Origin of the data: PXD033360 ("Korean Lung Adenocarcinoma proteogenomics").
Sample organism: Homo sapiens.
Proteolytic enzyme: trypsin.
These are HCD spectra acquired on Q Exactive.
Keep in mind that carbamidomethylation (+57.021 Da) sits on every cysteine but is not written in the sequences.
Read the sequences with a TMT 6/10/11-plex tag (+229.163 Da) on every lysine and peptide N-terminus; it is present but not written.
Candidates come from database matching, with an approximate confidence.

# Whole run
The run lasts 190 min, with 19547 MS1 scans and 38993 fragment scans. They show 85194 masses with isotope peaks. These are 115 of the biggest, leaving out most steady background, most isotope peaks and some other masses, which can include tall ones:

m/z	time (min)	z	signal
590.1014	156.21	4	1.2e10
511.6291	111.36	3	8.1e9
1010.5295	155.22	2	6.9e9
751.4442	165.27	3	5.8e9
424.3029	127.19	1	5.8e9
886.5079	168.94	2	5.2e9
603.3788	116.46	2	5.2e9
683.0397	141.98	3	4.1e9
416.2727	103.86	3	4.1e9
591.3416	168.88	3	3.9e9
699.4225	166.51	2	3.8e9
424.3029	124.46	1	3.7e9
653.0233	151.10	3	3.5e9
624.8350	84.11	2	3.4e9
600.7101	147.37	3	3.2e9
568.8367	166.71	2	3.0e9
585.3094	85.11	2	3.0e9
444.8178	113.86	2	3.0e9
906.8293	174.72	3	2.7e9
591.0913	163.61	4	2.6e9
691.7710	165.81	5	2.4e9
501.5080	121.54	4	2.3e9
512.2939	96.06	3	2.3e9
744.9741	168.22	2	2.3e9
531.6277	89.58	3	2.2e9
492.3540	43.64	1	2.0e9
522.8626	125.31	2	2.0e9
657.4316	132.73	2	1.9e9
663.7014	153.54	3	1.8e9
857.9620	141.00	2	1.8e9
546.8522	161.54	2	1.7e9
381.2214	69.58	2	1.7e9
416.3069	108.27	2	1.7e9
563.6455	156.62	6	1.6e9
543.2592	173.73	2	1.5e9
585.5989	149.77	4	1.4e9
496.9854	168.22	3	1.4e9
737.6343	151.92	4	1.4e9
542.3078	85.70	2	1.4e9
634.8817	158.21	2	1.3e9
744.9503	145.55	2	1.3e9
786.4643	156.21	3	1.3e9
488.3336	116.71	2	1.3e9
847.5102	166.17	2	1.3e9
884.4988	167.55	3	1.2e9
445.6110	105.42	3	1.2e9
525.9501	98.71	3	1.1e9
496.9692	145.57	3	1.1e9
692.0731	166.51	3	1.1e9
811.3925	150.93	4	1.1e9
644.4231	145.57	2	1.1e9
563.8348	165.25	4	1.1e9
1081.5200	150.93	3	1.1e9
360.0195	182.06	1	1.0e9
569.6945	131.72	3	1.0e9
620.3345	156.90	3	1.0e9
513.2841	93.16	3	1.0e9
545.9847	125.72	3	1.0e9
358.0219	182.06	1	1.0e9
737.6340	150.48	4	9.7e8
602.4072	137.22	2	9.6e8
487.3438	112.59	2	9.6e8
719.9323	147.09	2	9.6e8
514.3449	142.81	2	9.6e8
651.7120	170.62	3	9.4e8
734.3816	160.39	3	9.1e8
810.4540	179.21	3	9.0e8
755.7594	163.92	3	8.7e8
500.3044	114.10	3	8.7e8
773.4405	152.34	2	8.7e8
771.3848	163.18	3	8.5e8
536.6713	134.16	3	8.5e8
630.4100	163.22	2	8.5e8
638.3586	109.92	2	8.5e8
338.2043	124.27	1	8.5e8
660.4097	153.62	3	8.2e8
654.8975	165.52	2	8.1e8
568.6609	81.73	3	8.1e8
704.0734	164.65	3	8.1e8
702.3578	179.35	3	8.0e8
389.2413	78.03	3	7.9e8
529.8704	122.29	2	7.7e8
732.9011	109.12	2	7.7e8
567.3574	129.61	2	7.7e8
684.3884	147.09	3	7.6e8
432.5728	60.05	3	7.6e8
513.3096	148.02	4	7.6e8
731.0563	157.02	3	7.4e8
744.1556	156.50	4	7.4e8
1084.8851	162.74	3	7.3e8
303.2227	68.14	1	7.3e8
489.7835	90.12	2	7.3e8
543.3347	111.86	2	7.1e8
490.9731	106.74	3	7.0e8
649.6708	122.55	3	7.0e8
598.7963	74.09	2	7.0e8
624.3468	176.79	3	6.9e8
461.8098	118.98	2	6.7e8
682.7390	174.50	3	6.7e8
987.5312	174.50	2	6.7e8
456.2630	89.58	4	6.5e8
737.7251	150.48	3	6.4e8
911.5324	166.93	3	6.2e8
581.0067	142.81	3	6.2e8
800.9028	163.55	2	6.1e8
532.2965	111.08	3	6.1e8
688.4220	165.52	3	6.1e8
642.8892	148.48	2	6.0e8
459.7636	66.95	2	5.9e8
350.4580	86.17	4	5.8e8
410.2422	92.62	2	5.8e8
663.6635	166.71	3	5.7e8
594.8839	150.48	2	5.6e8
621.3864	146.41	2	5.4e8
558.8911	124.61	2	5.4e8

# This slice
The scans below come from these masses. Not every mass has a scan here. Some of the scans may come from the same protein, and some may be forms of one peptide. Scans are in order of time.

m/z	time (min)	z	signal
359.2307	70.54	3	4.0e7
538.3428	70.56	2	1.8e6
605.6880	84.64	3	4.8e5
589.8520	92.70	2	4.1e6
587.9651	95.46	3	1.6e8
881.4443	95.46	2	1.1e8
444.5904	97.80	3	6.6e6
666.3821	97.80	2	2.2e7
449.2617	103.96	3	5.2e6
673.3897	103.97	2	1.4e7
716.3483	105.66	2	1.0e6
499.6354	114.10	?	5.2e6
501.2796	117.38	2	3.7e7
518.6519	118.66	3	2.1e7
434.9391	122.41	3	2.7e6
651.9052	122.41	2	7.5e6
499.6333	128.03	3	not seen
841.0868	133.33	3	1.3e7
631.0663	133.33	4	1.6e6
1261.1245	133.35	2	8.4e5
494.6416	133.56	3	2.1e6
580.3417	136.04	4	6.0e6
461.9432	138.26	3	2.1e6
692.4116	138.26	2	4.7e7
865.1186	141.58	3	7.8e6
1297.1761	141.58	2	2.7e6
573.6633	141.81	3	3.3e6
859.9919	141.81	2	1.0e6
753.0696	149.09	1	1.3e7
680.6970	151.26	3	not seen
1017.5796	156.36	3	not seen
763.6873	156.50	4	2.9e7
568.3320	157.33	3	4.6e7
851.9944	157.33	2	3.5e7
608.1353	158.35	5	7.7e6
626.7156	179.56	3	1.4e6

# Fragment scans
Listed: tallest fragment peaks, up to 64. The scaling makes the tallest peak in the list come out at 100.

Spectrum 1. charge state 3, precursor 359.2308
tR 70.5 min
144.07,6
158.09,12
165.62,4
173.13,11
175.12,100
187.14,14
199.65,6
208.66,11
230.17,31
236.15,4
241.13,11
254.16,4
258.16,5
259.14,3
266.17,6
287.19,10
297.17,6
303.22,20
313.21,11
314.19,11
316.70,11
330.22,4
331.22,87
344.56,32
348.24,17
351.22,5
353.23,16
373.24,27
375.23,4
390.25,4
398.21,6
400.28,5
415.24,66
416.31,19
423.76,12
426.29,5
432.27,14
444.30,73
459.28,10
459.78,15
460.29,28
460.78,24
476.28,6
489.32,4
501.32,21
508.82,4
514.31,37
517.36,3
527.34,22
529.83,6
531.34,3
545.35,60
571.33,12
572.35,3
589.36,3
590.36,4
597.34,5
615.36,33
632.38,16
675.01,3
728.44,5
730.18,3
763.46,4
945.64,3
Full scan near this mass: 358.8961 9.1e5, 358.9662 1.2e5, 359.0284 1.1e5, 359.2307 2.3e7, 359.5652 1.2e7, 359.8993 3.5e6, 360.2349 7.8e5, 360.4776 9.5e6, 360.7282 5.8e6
Interpretation: TITVTRR (98%)
Source protein: Neuroblast differentiation-associated protein AHNAK (AHNAK, Q09666)
Peak identities: y1-17 158.09 | y1 175.12 | intact tag 230.17 | internal-TR 258.16 | y4^2 266.17 | a1 303.22 | y2-18 313.21 | y2-17 314.19 | y5^2 316.70 | b1 331.22 | precursor-18^3 353.23 | y6^2 373.24 | y3-17 415.24 | a2 416.31 | b2-18 426.29 | y3 432.27 | b2 444.30 | y4-17 514.31 | a3 517.36 | b3-18 527.34 | y4 531.34 | b3 545.35 | y5-17 615.36 | y5 632.38 | y6-17 728.44

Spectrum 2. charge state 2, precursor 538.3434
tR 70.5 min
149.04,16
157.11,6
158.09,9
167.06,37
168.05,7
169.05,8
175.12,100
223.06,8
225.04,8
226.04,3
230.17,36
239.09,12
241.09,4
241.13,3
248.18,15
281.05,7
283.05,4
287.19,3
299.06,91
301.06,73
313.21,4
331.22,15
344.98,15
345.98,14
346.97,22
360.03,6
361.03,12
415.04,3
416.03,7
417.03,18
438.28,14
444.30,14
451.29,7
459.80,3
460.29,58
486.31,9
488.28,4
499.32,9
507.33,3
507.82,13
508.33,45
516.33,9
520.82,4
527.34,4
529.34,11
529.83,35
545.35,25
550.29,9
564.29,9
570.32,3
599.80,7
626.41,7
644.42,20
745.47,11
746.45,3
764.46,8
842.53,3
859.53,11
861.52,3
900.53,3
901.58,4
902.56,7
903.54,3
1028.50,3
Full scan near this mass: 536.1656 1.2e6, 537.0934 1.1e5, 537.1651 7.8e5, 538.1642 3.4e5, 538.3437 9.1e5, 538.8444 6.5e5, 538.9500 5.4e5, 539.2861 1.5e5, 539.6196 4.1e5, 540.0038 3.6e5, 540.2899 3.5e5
The same neutral mass as scan 1, in a different charge state and at about the same time. The peaks in common include that scan's b1, b2, b3 and y1.
Interpretation: TITVTRR (95%)
Source protein: Neuroblast differentiation-associated protein AHNAK (AHNAK, Q09666)
Peak identities: y1-18 157.11 | y1-17 158.09 | y1 175.12 | intact tag 230.17 | y2-18 313.21 | b1 331.22 | b2 444.30 | b6^2 451.29 | b3-18 527.34 | precursor-18^2 529.34 | precursor-17^2 529.83 | b3 545.35 | b4-18 626.41 | b4 644.42 | b5 745.47

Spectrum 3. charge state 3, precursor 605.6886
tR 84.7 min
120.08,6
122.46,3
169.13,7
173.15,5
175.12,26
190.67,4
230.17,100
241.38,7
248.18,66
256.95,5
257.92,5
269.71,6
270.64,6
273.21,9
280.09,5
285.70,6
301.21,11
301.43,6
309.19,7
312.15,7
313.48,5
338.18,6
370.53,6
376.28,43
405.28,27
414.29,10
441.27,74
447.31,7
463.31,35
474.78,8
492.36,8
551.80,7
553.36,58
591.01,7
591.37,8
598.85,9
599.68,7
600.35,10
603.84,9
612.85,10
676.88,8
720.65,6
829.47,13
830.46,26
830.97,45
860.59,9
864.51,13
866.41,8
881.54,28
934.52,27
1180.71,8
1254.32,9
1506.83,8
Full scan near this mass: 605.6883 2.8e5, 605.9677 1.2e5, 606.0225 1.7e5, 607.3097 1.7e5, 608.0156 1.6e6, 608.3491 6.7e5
Interpretation: ALRPVDQNTQSK (99%)
Source protein: Histone-lysine N-methyltransferase, H3 lysine-36 specific (NSD1, Q96L73)
Peak identities: intact tag 230.17 | a1 273.21 | b3^2 285.70 | b1 301.21 | internal-PVD 312.15 | y1 376.28 | b2 414.29 | b6^2 441.27 | y2 463.31 | b3-17 553.36 | y3 591.37 | precursor-18^3 599.68 | b9-18^2 603.84 | b9^2 612.85 | b10^2 676.88 | b6-17 864.51 | b6 881.54 | y6 934.52

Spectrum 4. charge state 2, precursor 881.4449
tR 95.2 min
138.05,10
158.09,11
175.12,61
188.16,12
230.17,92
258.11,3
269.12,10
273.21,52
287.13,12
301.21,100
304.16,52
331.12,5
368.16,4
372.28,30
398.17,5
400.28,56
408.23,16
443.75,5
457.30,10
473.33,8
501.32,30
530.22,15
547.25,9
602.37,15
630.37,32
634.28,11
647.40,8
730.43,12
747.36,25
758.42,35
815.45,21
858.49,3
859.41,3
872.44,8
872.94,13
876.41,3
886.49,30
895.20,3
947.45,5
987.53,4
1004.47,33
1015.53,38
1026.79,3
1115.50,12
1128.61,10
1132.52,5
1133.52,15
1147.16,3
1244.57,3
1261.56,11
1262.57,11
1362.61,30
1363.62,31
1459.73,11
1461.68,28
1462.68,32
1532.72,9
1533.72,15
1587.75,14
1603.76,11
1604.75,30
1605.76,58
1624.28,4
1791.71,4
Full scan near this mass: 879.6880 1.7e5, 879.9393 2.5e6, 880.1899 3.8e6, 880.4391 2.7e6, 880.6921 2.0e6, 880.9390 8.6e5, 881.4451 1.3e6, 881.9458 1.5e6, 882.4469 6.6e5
Interpretation: AVTEQGAELSNEER (99%)
Source protein: 14-3-3 protein theta (YWHAQ, P27348)
Peak identities: y1-17 158.09 | y1 175.12 | intact tag 230.17 | internal-EQ 258.11 | a1 273.21 | y2-17 287.13 | b1 301.21 | y2 304.16 | internal-SNE 331.12 | a2 372.28 | b2 400.28 | a3 473.33 | b3 501.32 | y4-17 530.22 | y4 547.25 | a4 602.37 | b4 630.37 | y5 634.28 | a5 730.43 | y6 747.36 | b5 758.42 | b6 815.45 | a7 858.49 | precursor-18^2 872.44 | precursor-17^2 872.94 | y7 876.41 | b7 886.49 | y8 947.45 | a8 987.53 | y9 1004.47 | b8 1015.53 | y10-17 1115.50 | b9 1128.61 | y10 1132.52 | y11 1261.56 | y12 1362.61 | y12 isotope 1363.62 | y13 1461.68 | y13 isotope 1462.68

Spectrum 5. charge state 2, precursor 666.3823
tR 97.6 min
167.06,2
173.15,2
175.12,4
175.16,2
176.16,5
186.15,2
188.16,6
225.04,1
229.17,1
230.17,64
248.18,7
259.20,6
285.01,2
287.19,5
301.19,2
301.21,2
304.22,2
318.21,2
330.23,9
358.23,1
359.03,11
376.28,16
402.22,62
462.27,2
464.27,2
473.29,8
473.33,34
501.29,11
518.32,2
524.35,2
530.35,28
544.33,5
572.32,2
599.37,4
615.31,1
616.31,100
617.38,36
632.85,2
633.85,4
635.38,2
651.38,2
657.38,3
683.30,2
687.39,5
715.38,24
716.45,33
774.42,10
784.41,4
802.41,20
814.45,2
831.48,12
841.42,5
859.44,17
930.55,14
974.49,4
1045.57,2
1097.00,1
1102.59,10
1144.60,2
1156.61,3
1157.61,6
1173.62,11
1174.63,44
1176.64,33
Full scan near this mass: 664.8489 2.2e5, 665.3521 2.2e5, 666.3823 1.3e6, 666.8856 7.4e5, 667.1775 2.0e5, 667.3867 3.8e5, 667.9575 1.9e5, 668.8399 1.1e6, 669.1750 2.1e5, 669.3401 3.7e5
Interpretation: GDVDVSGPK (99%)
Source protein: Neuroblast differentiation-associated protein AHNAK (AHNAK, Q09666)
Peak identities: intact tag 230.17 | a1 259.20 | b1 287.19 | y1 376.28 | b2 402.22 | a3 473.29 | y2 473.33 | b3 501.29 | y3 530.35 | y4-18 599.37 | b4 616.31 | y4 617.38 | precursor-18^2 657.38 | a5 687.39 | b5 715.38 | y5 716.45 | a6 774.42 | b6-18 784.41 | b6 802.41 | y6-17 814.45 | y6 831.48 | b7-18 841.42 | b7 859.44 | y7 930.55 | y8 1045.57

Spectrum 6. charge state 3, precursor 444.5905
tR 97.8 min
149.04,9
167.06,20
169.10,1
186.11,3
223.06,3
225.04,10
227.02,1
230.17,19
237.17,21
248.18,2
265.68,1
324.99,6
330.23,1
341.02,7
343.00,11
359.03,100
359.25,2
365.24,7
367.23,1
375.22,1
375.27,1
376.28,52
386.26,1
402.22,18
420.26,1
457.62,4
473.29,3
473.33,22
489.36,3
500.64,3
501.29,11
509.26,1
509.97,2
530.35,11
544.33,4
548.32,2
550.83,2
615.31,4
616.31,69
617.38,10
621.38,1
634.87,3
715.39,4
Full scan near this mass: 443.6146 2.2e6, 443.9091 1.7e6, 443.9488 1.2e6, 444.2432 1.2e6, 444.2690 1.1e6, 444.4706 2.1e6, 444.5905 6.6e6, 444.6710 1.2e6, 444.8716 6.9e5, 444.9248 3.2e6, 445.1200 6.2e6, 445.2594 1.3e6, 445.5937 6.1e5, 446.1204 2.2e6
The same neutral mass as scan 5, in a different charge state and at about the same time. Shared peaks include that scan's b2, b3, b4, b5, y1, y2, y3 and y4.
Interpretation: GDVDVSGPK (99%)
Source protein: Neuroblast differentiation-associated protein AHNAK (AHNAK, Q09666)
Peak identities: intact tag 230.17 | y2^2 237.17 | y3^2 265.68 | y1-17 359.25 | y1 376.28 | b2 402.22 | a3 473.29 | y2 473.33 | b3 501.29 | y3 530.35 | b4 616.31 | y4 617.38 | b5 715.39

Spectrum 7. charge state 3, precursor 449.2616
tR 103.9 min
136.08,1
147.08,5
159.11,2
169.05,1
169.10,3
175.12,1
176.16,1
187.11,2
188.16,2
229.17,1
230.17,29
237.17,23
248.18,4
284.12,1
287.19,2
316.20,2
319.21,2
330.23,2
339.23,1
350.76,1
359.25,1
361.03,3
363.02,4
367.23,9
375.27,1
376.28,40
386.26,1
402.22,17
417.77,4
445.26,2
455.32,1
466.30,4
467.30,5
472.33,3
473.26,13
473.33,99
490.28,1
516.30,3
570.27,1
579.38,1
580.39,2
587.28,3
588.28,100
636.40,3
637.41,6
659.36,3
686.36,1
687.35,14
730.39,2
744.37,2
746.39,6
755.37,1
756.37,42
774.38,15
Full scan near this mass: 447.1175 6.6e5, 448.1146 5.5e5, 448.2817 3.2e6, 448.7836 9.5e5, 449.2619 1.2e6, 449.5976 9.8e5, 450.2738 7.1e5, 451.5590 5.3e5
Interpretation: GDADVSVPK (99%)
Source protein: Neuroblast differentiation-associated protein AHNAK (AHNAK, Q09666)
Peak identities: internal-VS-28 159.11 | internal-VS-18 169.10 | internal-VS 187.11 | intact tag 230.17 | y2^2 237.17 | b1 287.19 | y1-17 359.25 | y1 376.28 | b2 402.22 | a3 445.26 | y2-18 455.32 | b3 473.26 | y2 473.33 | b4-18 570.27 | b4 588.28 | a5 659.36 | b5 687.35 | a6 746.39 | b6-18 756.37 | b6 774.38

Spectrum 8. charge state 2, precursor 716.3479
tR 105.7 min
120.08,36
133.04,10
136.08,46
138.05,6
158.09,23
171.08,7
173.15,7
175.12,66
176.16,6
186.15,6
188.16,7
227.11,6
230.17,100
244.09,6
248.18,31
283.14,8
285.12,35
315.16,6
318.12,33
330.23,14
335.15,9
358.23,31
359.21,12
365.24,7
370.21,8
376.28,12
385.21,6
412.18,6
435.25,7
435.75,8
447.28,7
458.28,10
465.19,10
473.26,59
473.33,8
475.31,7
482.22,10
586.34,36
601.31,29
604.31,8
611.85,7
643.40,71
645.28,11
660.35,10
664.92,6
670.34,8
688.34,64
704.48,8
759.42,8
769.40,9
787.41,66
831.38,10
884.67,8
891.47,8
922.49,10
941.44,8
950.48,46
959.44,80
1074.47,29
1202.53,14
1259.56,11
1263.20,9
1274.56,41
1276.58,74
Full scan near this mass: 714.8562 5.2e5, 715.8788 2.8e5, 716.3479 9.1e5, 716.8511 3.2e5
Interpretation: QDQSVYFCR (99%)
Source protein: Paired immunoglobulin-like type 2 receptor alpha (PILRA, Q9UKJ1)
Peak identities: F immonium 120.08 | C(cam) immonium 133.04 | Y immonium 136.08 | y1-17 158.09 | y1 175.12 | intact tag 230.17 | internal-DQ 244.09 | internal-QSV 315.16 | y2-17 318.12 | a1 330.23 | y2 335.15 | b1 358.23 | y3-17 465.19 | b2 473.26 | y3 482.22 | b3 601.31 | y4 645.28 | a4 660.35 | b4-18 670.34 | b4 688.34 | a5 759.42 | b5-18 769.40 | b5 787.41 | y6 831.38 | a6 922.49 | y7-18 941.44 | b6 950.48 | y7 959.44 | y8 1074.47

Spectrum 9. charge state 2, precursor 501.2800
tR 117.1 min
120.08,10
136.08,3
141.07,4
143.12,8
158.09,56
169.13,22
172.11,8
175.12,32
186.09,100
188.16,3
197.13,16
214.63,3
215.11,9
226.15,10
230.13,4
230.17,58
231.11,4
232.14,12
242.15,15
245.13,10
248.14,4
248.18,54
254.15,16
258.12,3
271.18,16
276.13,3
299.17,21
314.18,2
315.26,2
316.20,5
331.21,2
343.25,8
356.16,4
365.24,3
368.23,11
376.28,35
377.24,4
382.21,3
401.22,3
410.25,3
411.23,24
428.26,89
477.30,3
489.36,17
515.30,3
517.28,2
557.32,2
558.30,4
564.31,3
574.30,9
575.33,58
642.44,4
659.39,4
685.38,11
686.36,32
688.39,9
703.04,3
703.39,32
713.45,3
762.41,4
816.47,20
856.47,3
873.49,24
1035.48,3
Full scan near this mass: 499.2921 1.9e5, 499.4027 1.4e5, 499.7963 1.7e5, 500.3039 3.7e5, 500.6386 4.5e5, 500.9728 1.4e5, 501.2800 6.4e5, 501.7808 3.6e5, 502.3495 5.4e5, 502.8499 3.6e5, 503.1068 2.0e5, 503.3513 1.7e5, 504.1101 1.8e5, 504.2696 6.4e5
Interpretation: no confident match

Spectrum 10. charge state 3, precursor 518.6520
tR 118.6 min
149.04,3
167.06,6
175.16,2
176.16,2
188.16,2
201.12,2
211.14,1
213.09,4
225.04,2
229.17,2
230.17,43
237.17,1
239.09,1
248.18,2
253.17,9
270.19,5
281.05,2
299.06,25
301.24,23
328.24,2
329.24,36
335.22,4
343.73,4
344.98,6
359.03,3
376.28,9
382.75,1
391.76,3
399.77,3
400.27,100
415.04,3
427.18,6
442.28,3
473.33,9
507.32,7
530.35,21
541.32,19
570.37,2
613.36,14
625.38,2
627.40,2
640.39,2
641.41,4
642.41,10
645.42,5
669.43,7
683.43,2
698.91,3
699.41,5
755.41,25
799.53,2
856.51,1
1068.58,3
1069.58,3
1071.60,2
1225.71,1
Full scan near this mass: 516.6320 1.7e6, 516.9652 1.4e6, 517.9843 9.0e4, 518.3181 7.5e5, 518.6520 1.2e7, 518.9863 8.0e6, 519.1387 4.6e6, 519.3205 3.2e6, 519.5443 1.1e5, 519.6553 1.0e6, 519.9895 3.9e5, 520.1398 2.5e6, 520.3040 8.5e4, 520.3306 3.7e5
Interpretation: VPDVDIRGPK (99%)
Source protein: Neuroblast differentiation-associated protein AHNAK (AHNAK, Q09666)
Peak identities: internal-PD 213.09 | intact tag 230.17 | y2^2 237.17 | internal-IR 270.19 | a1 301.24 | b1 329.24 | y4-17^2 335.22 | y4^2 343.73 | y1 376.28 | y5-17^2 391.76 | y5^2 400.27 | internal-PDVD 427.18 | y2 473.33 | y7^2 507.32 | y3 530.35 | b3 541.32 | y9^2 613.36 | b4 640.39 | y4-17 669.43 | b5 755.41 | y5 799.53 | y9 1225.71

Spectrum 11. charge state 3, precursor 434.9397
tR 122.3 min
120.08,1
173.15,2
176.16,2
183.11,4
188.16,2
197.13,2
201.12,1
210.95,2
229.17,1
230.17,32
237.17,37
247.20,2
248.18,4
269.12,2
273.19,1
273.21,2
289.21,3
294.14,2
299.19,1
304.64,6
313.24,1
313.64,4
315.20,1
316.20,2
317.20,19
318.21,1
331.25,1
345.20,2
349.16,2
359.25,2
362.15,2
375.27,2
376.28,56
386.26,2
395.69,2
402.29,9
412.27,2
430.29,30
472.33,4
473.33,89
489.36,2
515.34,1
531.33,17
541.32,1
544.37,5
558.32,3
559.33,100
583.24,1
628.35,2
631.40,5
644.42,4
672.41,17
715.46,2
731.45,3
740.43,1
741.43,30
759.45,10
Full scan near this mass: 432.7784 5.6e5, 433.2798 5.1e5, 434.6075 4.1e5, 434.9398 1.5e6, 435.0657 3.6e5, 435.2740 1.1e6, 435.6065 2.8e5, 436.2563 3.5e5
Interpretation: SLEISAPK (99%)
Source protein: Neuroblast differentiation-associated protein AHNAK (AHNAK, Q09666)
Peak identities: internal-IS-18 183.11 | internal-IS 201.12 | intact tag 230.17 | y2^2 237.17 | a1 289.21 | y4^2 316.20 | b1 317.20 | y1-17 359.25 | y1 376.28 | a2 402.29 | b2-18 412.27 | b2 430.29 | y2 473.33 | a3 531.33 | b3-18 541.32 | y3 544.37 | b3 559.33 | y4 631.40 | a4 644.42 | b4 672.41 | a5 731.45 | b5-18 741.43 | b5 759.45

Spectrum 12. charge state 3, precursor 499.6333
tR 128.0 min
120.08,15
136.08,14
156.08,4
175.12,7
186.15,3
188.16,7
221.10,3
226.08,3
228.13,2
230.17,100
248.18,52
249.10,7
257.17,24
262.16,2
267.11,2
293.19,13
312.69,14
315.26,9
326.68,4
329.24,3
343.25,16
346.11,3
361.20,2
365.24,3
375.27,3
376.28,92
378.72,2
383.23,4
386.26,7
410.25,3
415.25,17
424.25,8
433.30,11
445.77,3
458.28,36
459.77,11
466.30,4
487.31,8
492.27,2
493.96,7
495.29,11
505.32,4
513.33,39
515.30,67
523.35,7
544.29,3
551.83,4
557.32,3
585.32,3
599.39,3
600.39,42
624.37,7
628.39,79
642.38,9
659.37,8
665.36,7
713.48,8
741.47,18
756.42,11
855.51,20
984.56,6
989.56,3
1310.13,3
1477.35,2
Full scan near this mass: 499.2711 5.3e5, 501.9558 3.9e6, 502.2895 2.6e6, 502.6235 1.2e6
Interpretation: IDGLLNEHK (99%)
Source protein: Proline-rich protein 12 (PRR12, Q9ULL5)
Peak identities: internal-LN 228.13 | intact tag 230.17 | internal-EH-18 249.10 | y2^2 257.17 | internal-EH 267.11 | y3-18^2 312.69 | a1 315.26 | b1 343.25 | y1 376.28 | y4^2 378.72 | b2 458.28 | a3 487.31 | precursor-17^3 493.96 | y2 513.33 | b3 515.30 | a4 600.39 | y3-18 624.37 | b4 628.39 | y3 642.38 | a5 713.48 | b5 741.47 | y4 756.42 | b6 855.51 | b7 984.56

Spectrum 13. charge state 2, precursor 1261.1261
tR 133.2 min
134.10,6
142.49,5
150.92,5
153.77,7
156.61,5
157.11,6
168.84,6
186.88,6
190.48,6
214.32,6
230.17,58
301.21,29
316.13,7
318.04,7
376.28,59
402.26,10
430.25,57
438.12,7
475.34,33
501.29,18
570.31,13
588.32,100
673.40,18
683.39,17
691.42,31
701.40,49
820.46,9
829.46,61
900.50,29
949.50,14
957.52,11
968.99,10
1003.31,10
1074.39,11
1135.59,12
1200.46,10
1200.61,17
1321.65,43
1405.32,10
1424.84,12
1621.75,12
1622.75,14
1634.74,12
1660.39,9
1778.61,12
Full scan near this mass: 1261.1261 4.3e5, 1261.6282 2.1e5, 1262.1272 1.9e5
Interpretation: AEASIQAGAGDGEWEESEVK (99%)
Source protein: Neuroblast differentiation-associated protein AHNAK (AHNAK, Q09666)
Peak identities: intact tag 230.17 | b1 301.21 | y1 376.28 | a2 402.26 | b2 430.25 | y2 475.34 | b3 501.29 | b4-18 570.31 | b4 588.32 | y4-18 673.40 | b5-18 683.39 | y4 691.42 | b5 701.40 | y5 820.46 | b6 829.46 | b7 900.50 | y6 949.50 | b8 957.52 | y7 1135.59 | b11 1200.61 | y9 1321.65 | y13 1621.75 | y13 isotope 1622.75

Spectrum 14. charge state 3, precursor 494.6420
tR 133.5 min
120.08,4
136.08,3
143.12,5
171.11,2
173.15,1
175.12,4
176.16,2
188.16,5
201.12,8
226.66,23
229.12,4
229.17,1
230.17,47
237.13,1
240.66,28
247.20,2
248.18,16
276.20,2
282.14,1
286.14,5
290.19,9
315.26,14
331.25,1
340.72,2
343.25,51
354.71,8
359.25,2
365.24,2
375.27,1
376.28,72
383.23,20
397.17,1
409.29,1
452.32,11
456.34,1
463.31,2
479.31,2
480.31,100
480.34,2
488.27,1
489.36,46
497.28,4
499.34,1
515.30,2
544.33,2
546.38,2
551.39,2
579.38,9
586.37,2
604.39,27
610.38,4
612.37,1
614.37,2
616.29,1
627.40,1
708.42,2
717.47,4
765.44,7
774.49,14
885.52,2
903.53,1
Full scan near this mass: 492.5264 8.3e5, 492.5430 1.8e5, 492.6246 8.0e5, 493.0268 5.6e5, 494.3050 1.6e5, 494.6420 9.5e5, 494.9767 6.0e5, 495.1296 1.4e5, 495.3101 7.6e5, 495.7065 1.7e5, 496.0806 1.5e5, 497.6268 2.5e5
Interpretation: IHVEGLDIK (99%)
Source protein: Neuroblast differentiation-associated protein AHNAK (AHNAK, Q09666)
Peak identities: internal-GL-28 143.12 | internal-GL 171.11 | internal-VE-28 201.12 | internal-VE 229.12 | intact tag 230.17 | internal-HV 237.13 | b2^2 240.66 | internal-VEG 286.14 | b3^2 290.19 | a1 315.26 | b1 343.25 | b4^2 354.71 | y1-17 359.25 | y1 376.28 | b5^2 383.23 | a2 452.32 | b2 480.31 | b7-18^2 488.27 | y2 489.36 | b7^2 497.28 | a3 551.39 | b3 579.38 | y3-18 586.37 | y3 604.39 | b4 708.42 | y4 717.47 | b5 765.44 | y5 774.49 | y6-18 885.52 | y6 903.53

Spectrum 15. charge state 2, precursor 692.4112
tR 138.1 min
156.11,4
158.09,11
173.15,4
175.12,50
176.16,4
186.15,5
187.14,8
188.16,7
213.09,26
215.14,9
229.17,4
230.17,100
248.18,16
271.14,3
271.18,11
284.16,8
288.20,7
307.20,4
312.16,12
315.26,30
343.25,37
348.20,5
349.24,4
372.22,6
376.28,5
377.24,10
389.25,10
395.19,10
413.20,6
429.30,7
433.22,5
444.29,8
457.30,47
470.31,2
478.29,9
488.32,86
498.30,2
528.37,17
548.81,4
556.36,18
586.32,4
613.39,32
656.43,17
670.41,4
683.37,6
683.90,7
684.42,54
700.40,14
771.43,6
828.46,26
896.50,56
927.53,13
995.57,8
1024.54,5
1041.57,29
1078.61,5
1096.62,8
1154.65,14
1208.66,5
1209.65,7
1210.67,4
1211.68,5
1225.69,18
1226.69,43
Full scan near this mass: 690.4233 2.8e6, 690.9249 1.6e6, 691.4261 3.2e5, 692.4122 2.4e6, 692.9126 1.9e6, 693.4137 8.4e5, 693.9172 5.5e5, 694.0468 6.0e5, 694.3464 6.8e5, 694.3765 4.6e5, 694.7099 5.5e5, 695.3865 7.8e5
Interpretation: LNVGAPDVTLR (99%)
Source protein: Neuroblast differentiation-associated protein AHNAK (AHNAK, Q09666)
Peak identities: y1-17 158.09 | y1 175.12 | internal-TL-28 187.14 | internal-PD 213.09 | internal-TL 215.14 | intact tag 230.17 | internal-NVG 271.14 | y2-17 271.18 | y2 288.20 | internal-PDV 312.16 | a1 315.26 | b1 343.25 | y3-17 372.22 | y3 389.25 | internal-PDVT 413.20 | a2 429.30 | b2 457.30 | y4-18 470.31 | y4 488.32 | a3 528.37 | b3 556.36 | y5-17 586.32 | b4 613.39 | a5 656.43 | y6-17 683.37 | precursor-17^2 683.90 | b5 684.42 | y6 700.40 | y7 771.43 | y8 828.46 | b7 896.50 | y9 927.53 | b8 995.57 | y10-17 1024.54 | y10 1041.57 | b9-18 1078.61 | b9 1096.62

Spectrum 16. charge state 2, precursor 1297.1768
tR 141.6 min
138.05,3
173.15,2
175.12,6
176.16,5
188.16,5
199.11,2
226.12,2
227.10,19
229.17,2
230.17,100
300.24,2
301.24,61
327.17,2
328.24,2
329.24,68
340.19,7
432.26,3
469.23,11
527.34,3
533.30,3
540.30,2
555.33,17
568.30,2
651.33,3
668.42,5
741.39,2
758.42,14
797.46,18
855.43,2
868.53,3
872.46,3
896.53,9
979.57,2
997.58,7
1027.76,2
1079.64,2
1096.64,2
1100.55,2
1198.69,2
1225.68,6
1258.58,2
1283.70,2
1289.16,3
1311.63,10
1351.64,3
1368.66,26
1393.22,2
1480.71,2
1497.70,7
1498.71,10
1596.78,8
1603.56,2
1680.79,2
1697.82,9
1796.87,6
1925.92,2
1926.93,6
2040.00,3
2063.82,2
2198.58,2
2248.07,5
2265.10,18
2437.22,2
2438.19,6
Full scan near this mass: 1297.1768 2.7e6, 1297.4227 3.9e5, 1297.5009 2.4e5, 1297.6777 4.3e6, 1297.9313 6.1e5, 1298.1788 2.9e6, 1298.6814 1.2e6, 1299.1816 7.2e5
Interpretation: VPEIEVTVEGPNNNNPQTSAVR (99%)
Source protein: General transcription factor II-I (GTF2I, P78347)
Peak identities: y1 175.12 | internal-PE-28 199.11 | internal-PQ 226.12 | internal-PE 227.10 | intact tag 230.17 | a1 301.24 | internal-PQT 327.17 | b1 329.24 | internal-PEI 340.19 | y4 432.26 | internal-PEIE 469.23 | a3 527.34 | y5 533.30 | b3 555.33 | internal-PEIEV 568.30 | b4 668.42 | y7-17 741.39 | y7 758.42 | b5 797.46 | y8-17 855.43 | a6 868.53 | y8 872.46 | b6 896.53 | b7-18 979.57 | b7 997.58 | b8 1096.64 | y10 1100.55 | b9 1225.68 | y12 1311.63 | y13-17 1351.64 | y13 1368.66 | y14 1497.70 | y14 isotope 1498.71 | y15 1596.78 | y16-17 1680.79 | y16 1697.82 | y17 1796.87 | y18 1925.92 | y21-17 2248.07 | y21 2265.10

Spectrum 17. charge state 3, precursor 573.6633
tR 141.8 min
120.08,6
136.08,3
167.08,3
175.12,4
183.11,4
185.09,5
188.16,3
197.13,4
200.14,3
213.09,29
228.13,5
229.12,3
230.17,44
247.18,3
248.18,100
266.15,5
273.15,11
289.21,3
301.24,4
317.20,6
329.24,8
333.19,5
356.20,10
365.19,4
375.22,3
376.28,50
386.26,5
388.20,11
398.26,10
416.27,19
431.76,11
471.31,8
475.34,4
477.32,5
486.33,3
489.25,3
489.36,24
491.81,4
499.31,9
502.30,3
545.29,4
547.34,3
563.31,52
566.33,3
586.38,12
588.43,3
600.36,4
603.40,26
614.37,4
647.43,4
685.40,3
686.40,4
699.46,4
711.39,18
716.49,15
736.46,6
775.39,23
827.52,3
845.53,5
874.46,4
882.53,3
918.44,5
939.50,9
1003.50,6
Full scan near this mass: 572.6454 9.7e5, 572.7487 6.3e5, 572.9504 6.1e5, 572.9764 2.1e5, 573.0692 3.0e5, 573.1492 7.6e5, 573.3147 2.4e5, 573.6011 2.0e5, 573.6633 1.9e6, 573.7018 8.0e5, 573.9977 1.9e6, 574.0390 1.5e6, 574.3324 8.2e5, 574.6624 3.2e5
Interpretation: VSM[Oxidation]PDVELNLK (99%)
Source protein: Neuroblast differentiation-associated protein AHNAK (AHNAK, Q09666)
Peak identities: internal-PD-28 185.09 | internal-LN-28 200.14 | internal-PD 213.09 | internal-LN 228.13 | internal-VE 229.12 | intact tag 230.17 | a1 301.24 | b1 329.24 | y1 376.28 | b2-18 398.26 | b2 416.27 | y2 489.36 | b3-64 499.31 | b3-18 545.29 | b3 563.31 | y3-17 586.38 | y3 603.40 | y4-17 699.46 | b5-64 711.39 | y4 716.49 | b5 775.39 | y5-18 827.52 | y5 845.53 | b6 874.46 | b7-64 939.50 | b7 1003.50

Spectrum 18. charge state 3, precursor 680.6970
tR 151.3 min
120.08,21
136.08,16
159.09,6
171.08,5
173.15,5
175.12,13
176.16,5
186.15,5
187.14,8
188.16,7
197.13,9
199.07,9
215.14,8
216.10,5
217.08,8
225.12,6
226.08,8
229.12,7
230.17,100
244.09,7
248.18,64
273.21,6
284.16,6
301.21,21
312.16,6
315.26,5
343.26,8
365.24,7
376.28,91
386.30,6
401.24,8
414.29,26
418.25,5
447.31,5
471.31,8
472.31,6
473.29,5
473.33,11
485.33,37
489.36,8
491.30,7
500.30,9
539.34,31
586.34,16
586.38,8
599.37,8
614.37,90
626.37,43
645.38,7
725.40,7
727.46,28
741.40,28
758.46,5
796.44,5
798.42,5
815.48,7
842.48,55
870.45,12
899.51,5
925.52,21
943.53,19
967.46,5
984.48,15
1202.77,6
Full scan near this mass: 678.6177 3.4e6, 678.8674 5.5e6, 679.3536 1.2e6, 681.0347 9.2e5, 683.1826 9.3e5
Interpretation: AIAELDTLNEDSYK (90%)
Source protein: 14-3-3 protein theta (YWHAQ, P27348) (or a close relative)
Peak identities: Y immonium 136.08 | internal-TL-28 187.14 | internal-TL-18 197.13 | internal-DT-18 199.07 | internal-TL 215.14 | internal-NE-28 216.10 | internal-DT 217.08 | internal-NE-18 226.08 | internal-LD 229.12 | intact tag 230.17 | internal-NE 244.09 | a1 273.21 | b1 301.21 | y1 376.28 | a2 386.30 | b2 414.29 | b3 485.33 | y2 539.34 | a4 586.38 | b4 614.37 | y3 626.37 | b5 727.46 | y4 741.40 | b6 842.48 | y5 870.45 | b7-18 925.52 | b7 943.53 | y6-17 967.46 | y6 984.48

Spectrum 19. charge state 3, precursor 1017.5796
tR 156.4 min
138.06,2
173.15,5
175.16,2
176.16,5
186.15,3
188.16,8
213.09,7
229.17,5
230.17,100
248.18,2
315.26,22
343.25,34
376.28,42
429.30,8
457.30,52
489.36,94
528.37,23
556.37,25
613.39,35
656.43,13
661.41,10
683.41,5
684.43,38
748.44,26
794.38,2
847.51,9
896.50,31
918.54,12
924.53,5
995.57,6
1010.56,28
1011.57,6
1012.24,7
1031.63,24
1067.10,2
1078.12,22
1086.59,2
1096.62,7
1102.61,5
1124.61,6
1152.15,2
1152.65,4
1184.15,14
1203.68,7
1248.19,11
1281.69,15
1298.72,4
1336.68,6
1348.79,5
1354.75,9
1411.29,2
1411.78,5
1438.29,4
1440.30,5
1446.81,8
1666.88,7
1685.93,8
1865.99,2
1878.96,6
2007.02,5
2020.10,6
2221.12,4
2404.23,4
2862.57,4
Relative to scan 15, the neutral mass is about 1666.91 Da heavier. Shared peaks include scan 15's b1, b2, b3, b4, b5, b7, b8 and b9.
Interpretation: LNVGAPDVTLRGPSLQGDLAVSGDIK (99%)
Source protein: Neuroblast differentiation-associated protein AHNAK (AHNAK, Q09666)
Peak identities: internal-PD 213.09 | intact tag 230.17 | a1 315.26 | b1 343.25 | y1 376.28 | a2 429.30 | b2 457.30 | y2 489.36 | a3 528.37 | b3 556.37 | b4 613.39 | a5 656.43 | y4 661.41 | b11^2 683.41 | b5 684.43 | y5 748.44 | y6 847.51 | b7 896.50 | y7 918.54 | b16^2 924.53 | b8 995.57 | b18^2 1010.56 | precursor-18^3 1011.57 | y8 1031.63 | b19^2 1067.10 | y19^2 1078.12 | b9 1096.62 | b20^2 1102.61 | b21^2 1152.15 | b21^2 isotope 1152.65 | y21^2 1184.15 | y10 1203.68 | y23^2 1248.19 | b24^2 1281.69 | b11-17 1348.79 | y25^2 1354.75 | y15 1685.93 | b18 2020.10

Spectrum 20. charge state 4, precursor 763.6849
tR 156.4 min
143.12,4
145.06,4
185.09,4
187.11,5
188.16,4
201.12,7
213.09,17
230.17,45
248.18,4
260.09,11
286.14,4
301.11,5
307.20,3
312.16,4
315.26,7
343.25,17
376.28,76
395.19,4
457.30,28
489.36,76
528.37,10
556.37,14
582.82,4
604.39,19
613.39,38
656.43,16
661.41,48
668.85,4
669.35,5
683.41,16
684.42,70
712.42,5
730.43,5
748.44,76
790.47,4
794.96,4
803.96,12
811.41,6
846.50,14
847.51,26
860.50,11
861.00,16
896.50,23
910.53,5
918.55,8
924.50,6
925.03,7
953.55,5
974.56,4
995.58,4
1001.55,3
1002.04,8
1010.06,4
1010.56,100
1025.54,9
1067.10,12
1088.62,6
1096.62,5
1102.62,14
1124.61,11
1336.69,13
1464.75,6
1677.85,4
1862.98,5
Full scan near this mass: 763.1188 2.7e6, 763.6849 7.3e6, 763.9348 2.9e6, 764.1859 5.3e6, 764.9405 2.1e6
Interpretation: LNVGAPDVTLRGPSLQGDLAVSGDIK isolated at M+1 (99%)
Source protein: Neuroblast differentiation-associated protein AHNAK (AHNAK, Q09666)
Peak identities: internal-SG 145.06 | internal-PS 185.09 | internal-VS 187.11 | internal-VT 201.12 | internal-PD 213.09 | intact tag 230.17 | internal-SGD 260.09 | internal-GDL 286.14 | internal-QGD 301.11 | internal-PDV 312.16 | a1 315.26 | b1 343.25 | y1 376.28 | b2 457.30 | y2 489.36 | a3 528.37 | b3 556.37 | y3 604.39 | b4 613.39 | a5 656.43 | y4 661.41 | b11^2 683.41 | b5 684.42 | y5-18 730.43 | y5 748.44 | b14-18^2 794.96 | b14^2 803.96 | y6 847.51 | b15^2 860.50 | b15^2 isotope 861.00 | b7 896.50 | y7 918.55 | b8 995.58 | b18-18^2 1001.55 | b18-17^2 1002.04 | b18^2 1010.56 | b19^2 1067.10 | b9 1096.62 | b20^2 1102.62

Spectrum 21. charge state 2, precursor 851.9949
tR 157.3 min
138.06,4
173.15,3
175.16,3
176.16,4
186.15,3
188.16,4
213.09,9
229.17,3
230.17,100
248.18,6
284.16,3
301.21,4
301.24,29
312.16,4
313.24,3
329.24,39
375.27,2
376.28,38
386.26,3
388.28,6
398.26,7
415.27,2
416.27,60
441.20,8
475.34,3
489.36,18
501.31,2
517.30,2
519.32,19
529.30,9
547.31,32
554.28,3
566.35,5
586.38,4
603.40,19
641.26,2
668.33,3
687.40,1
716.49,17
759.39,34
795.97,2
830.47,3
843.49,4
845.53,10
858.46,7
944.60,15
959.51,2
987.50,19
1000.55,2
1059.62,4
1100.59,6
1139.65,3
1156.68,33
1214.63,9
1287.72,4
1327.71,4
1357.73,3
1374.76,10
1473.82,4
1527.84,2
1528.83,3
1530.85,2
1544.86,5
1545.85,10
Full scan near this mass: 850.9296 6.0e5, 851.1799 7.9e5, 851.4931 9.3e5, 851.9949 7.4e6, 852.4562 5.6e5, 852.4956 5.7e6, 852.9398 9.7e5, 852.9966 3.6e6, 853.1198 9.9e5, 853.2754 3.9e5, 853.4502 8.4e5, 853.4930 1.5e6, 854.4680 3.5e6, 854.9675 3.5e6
Compared with scan 17, this peptide measures about 15.99 Da lighter. Shared peaks include scan 17's b1, b2, y1, y2, y3, y4 and y5. Shifted by that mass: that scan's b3 to 547.31, b5 to 759.39, b6 to 858.46, b7 to 987.50.
Interpretation: VSMPDVELNLK (99%)
Source protein: Neuroblast differentiation-associated protein AHNAK (AHNAK, Q09666)
Peak identities: internal-PD 213.09 | intact tag 230.17 | a1 301.24 | internal-PDV 312.16 | b1 329.24 | y1 376.28 | a2 388.28 | b2-18 398.26 | b2 416.27 | internal-PDVE 441.20 | y2 489.36 | a3 519.32 | b3-18 529.30 | b3 547.31 | internal-PDVEL 554.28 | y3-17 586.38 | y3 603.40 | internal-PDVELN 668.33 | y4 716.49 | b5 759.39 | a6 830.47 | precursor-17^2 843.49 | y5 845.53 | b6 858.46 | y6 944.60 | a7 959.51 | b7 987.50 | y7 1059.62 | b8 1100.59 | y8-17 1139.65 | y8 1156.68 | b9 1214.63 | y9 1287.72 | b10 1327.71 | y10-17 1357.73 | y10 1374.76

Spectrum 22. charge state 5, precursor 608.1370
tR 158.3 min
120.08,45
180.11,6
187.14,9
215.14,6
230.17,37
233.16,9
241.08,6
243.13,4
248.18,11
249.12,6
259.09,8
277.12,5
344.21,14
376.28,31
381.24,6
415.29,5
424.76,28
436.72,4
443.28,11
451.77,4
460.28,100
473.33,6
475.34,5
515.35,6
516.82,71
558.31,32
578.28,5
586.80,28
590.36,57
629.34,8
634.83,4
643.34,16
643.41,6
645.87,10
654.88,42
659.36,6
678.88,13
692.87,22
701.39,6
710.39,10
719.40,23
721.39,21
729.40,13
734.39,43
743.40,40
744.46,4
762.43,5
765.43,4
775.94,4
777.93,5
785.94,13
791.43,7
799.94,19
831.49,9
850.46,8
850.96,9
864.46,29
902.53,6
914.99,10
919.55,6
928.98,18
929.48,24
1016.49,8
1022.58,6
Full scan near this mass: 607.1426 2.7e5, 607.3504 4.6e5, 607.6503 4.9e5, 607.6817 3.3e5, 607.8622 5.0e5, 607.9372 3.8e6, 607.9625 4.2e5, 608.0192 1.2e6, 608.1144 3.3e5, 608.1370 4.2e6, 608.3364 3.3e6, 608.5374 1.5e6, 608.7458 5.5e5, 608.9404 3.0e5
Interpretation: NVDTNQDRLVTLEEFLASTQRK isolated at M+1 (99%)
Source protein: Nucleobindin-1 (NUCB1, Q02818)
Peak identities: F immonium 120.08 | internal-TL-28 187.14 | internal-TL 215.14 | intact tag 230.17 | internal-EE-18 241.08 | internal-LE 243.13 | internal-EF-28 249.12 | internal-EE 259.09 | internal-EF 277.12 | b1 344.21 | y1 376.28 | y4^2 381.24 | a2 415.29 | y5^2 424.76 | b2 443.28 | y6-17^2 451.77 | y6^2 460.28 | y2-17 515.35 | y7^2 516.82 | b3 558.31 | b8-17^2 578.28 | b8^2 586.80 | y8^2 590.36 | b9-17^2 634.83 | b9^2 643.34 | y3-17 643.41 | y9-18^2 645.87 | y9^2 654.88 | b4 659.36 | b10^2 692.87 | y10-18^2 710.39 | y10^2 719.40 | b11-18^2 734.39 | b11^2 743.40 | y4-17 744.46 | y11^2 775.94 | b12-17^2 791.43 | b12^2 799.94 | y5-17 831.49 | b13^2 864.46 | y6-17 902.53 | y6 919.55 | b14^2 928.98 | b14^2 isotope 929.48 | b7 1016.49

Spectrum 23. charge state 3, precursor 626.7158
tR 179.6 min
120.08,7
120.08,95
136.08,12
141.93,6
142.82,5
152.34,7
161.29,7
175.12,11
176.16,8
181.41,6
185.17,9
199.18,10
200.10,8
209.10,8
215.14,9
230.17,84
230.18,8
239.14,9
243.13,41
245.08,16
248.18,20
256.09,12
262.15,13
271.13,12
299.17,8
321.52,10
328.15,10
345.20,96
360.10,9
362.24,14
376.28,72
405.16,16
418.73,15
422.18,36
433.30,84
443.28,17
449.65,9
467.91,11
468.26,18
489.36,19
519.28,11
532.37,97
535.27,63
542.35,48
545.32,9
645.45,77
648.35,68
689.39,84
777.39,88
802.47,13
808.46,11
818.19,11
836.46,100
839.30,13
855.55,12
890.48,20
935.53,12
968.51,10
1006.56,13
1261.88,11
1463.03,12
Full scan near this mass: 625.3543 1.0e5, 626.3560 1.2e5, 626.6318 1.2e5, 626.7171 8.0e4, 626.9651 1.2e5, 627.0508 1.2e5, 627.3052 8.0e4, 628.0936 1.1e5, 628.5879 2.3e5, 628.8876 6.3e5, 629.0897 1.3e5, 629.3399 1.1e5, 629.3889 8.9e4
Interpretation: NVVM[Oxidation]FVAQVLVGK (99%)
Source protein: Zinc finger CCCH-type antiviral protein 1 (ZC3HAV1, Q7Z2W4)
Peak identities: F immonium 120.08 | internal-AQ 200.10 | intact tag 230.17 | internal-VAQ 299.17 | y1 376.28 | y2 433.30 | b2 443.28 | y3 532.37 | b3 542.35 | y4 645.45 | b4 689.39 | a5 808.46 | b5 836.46 | y6-17 855.55 | b6 935.53 | b7 1006.56

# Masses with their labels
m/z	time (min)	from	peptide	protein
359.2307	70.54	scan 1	TITVTRR	AHNAK
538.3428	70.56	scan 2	TITVTRR	AHNAK
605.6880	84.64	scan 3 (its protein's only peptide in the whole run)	ALRPVDQNTQSK	NSD1 (rests on one peptide)
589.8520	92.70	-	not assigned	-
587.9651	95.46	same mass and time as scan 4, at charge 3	AVTEQGAELSNEER	YWHAQ
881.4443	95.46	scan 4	AVTEQGAELSNEER	YWHAQ
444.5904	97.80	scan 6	GDVDVSGPK	AHNAK
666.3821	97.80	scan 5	GDVDVSGPK	AHNAK
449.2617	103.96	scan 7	GDADVSVPK	AHNAK
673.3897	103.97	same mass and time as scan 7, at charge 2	GDADVSVPK	AHNAK
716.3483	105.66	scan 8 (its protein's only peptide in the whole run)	QDQSVYFCR	PILRA (rests on one peptide)
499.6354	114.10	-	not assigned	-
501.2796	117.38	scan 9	not assigned	-
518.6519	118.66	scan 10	VPDVDIRGPK	AHNAK
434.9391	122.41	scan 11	SLEISAPK	AHNAK
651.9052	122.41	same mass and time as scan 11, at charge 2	SLEISAPK	AHNAK
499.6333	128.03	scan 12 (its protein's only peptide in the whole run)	IDGLLNEHK	PRR12 (rests on one peptide)
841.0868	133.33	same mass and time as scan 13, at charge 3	AEASIQAGAGDGEWEESEVK	AHNAK
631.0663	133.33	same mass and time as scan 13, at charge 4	AEASIQAGAGDGEWEESEVK	AHNAK
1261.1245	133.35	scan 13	AEASIQAGAGDGEWEESEVK	AHNAK
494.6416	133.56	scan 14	IHVEGLDIK	AHNAK
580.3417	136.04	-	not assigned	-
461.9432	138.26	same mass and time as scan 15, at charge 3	LNVGAPDVTLR	AHNAK
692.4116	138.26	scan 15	LNVGAPDVTLR	AHNAK
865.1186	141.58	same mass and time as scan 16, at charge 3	VPEIEVTVEGPNNNNPQTSAVR	GTF2I
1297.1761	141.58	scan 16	VPEIEVTVEGPNNNNPQTSAVR	GTF2I
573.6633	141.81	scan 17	VSM[Oxidation]PDVELNLK	AHNAK
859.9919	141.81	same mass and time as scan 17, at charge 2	VSM[Oxidation]PDVELNLK	AHNAK
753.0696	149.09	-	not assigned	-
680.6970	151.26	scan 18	AIAELDTLNEDSYK	YWHAQ (or a close relative)
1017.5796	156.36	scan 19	LNVGAPDVTLRGPSLQGDLAVSGDIK	AHNAK
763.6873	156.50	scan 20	LNVGAPDVTLRGPSLQGDLAVSGDIK isolated at M+1	AHNAK
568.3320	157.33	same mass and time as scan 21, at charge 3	VSMPDVELNLK	AHNAK
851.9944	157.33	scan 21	VSMPDVELNLK	AHNAK
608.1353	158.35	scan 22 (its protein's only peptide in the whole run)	NVDTNQDRLVTLEEFLASTQRK isolated at M+1	NUCB1 (rests on one peptide)
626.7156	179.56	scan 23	NVVM[Oxidation]FVAQVLVGK	ZC3HAV1

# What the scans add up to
- Scans 1, 2, 5, 6, 7, 10, 11, 13, 14, 15, 17, 19, 20 and 21: 10 peptides of Neuroblast differentiation-associated protein AHNAK (AHNAK, Q09666). These scans cover residues 150-156, 1098-1107, 1871-1879, 3309-3317, 3415-3425, 4908-4915, 5129-5137, 5356-5381 and 5687-5706 of its 5890 residues.
- Scans 4 and 18: 2 peptides of 14-3-3 protein theta (YWHAQ, P27348). These scans cover residues 28-41 and 199-212 of its 245 residues. 1 of the peptides could also come from a close relative.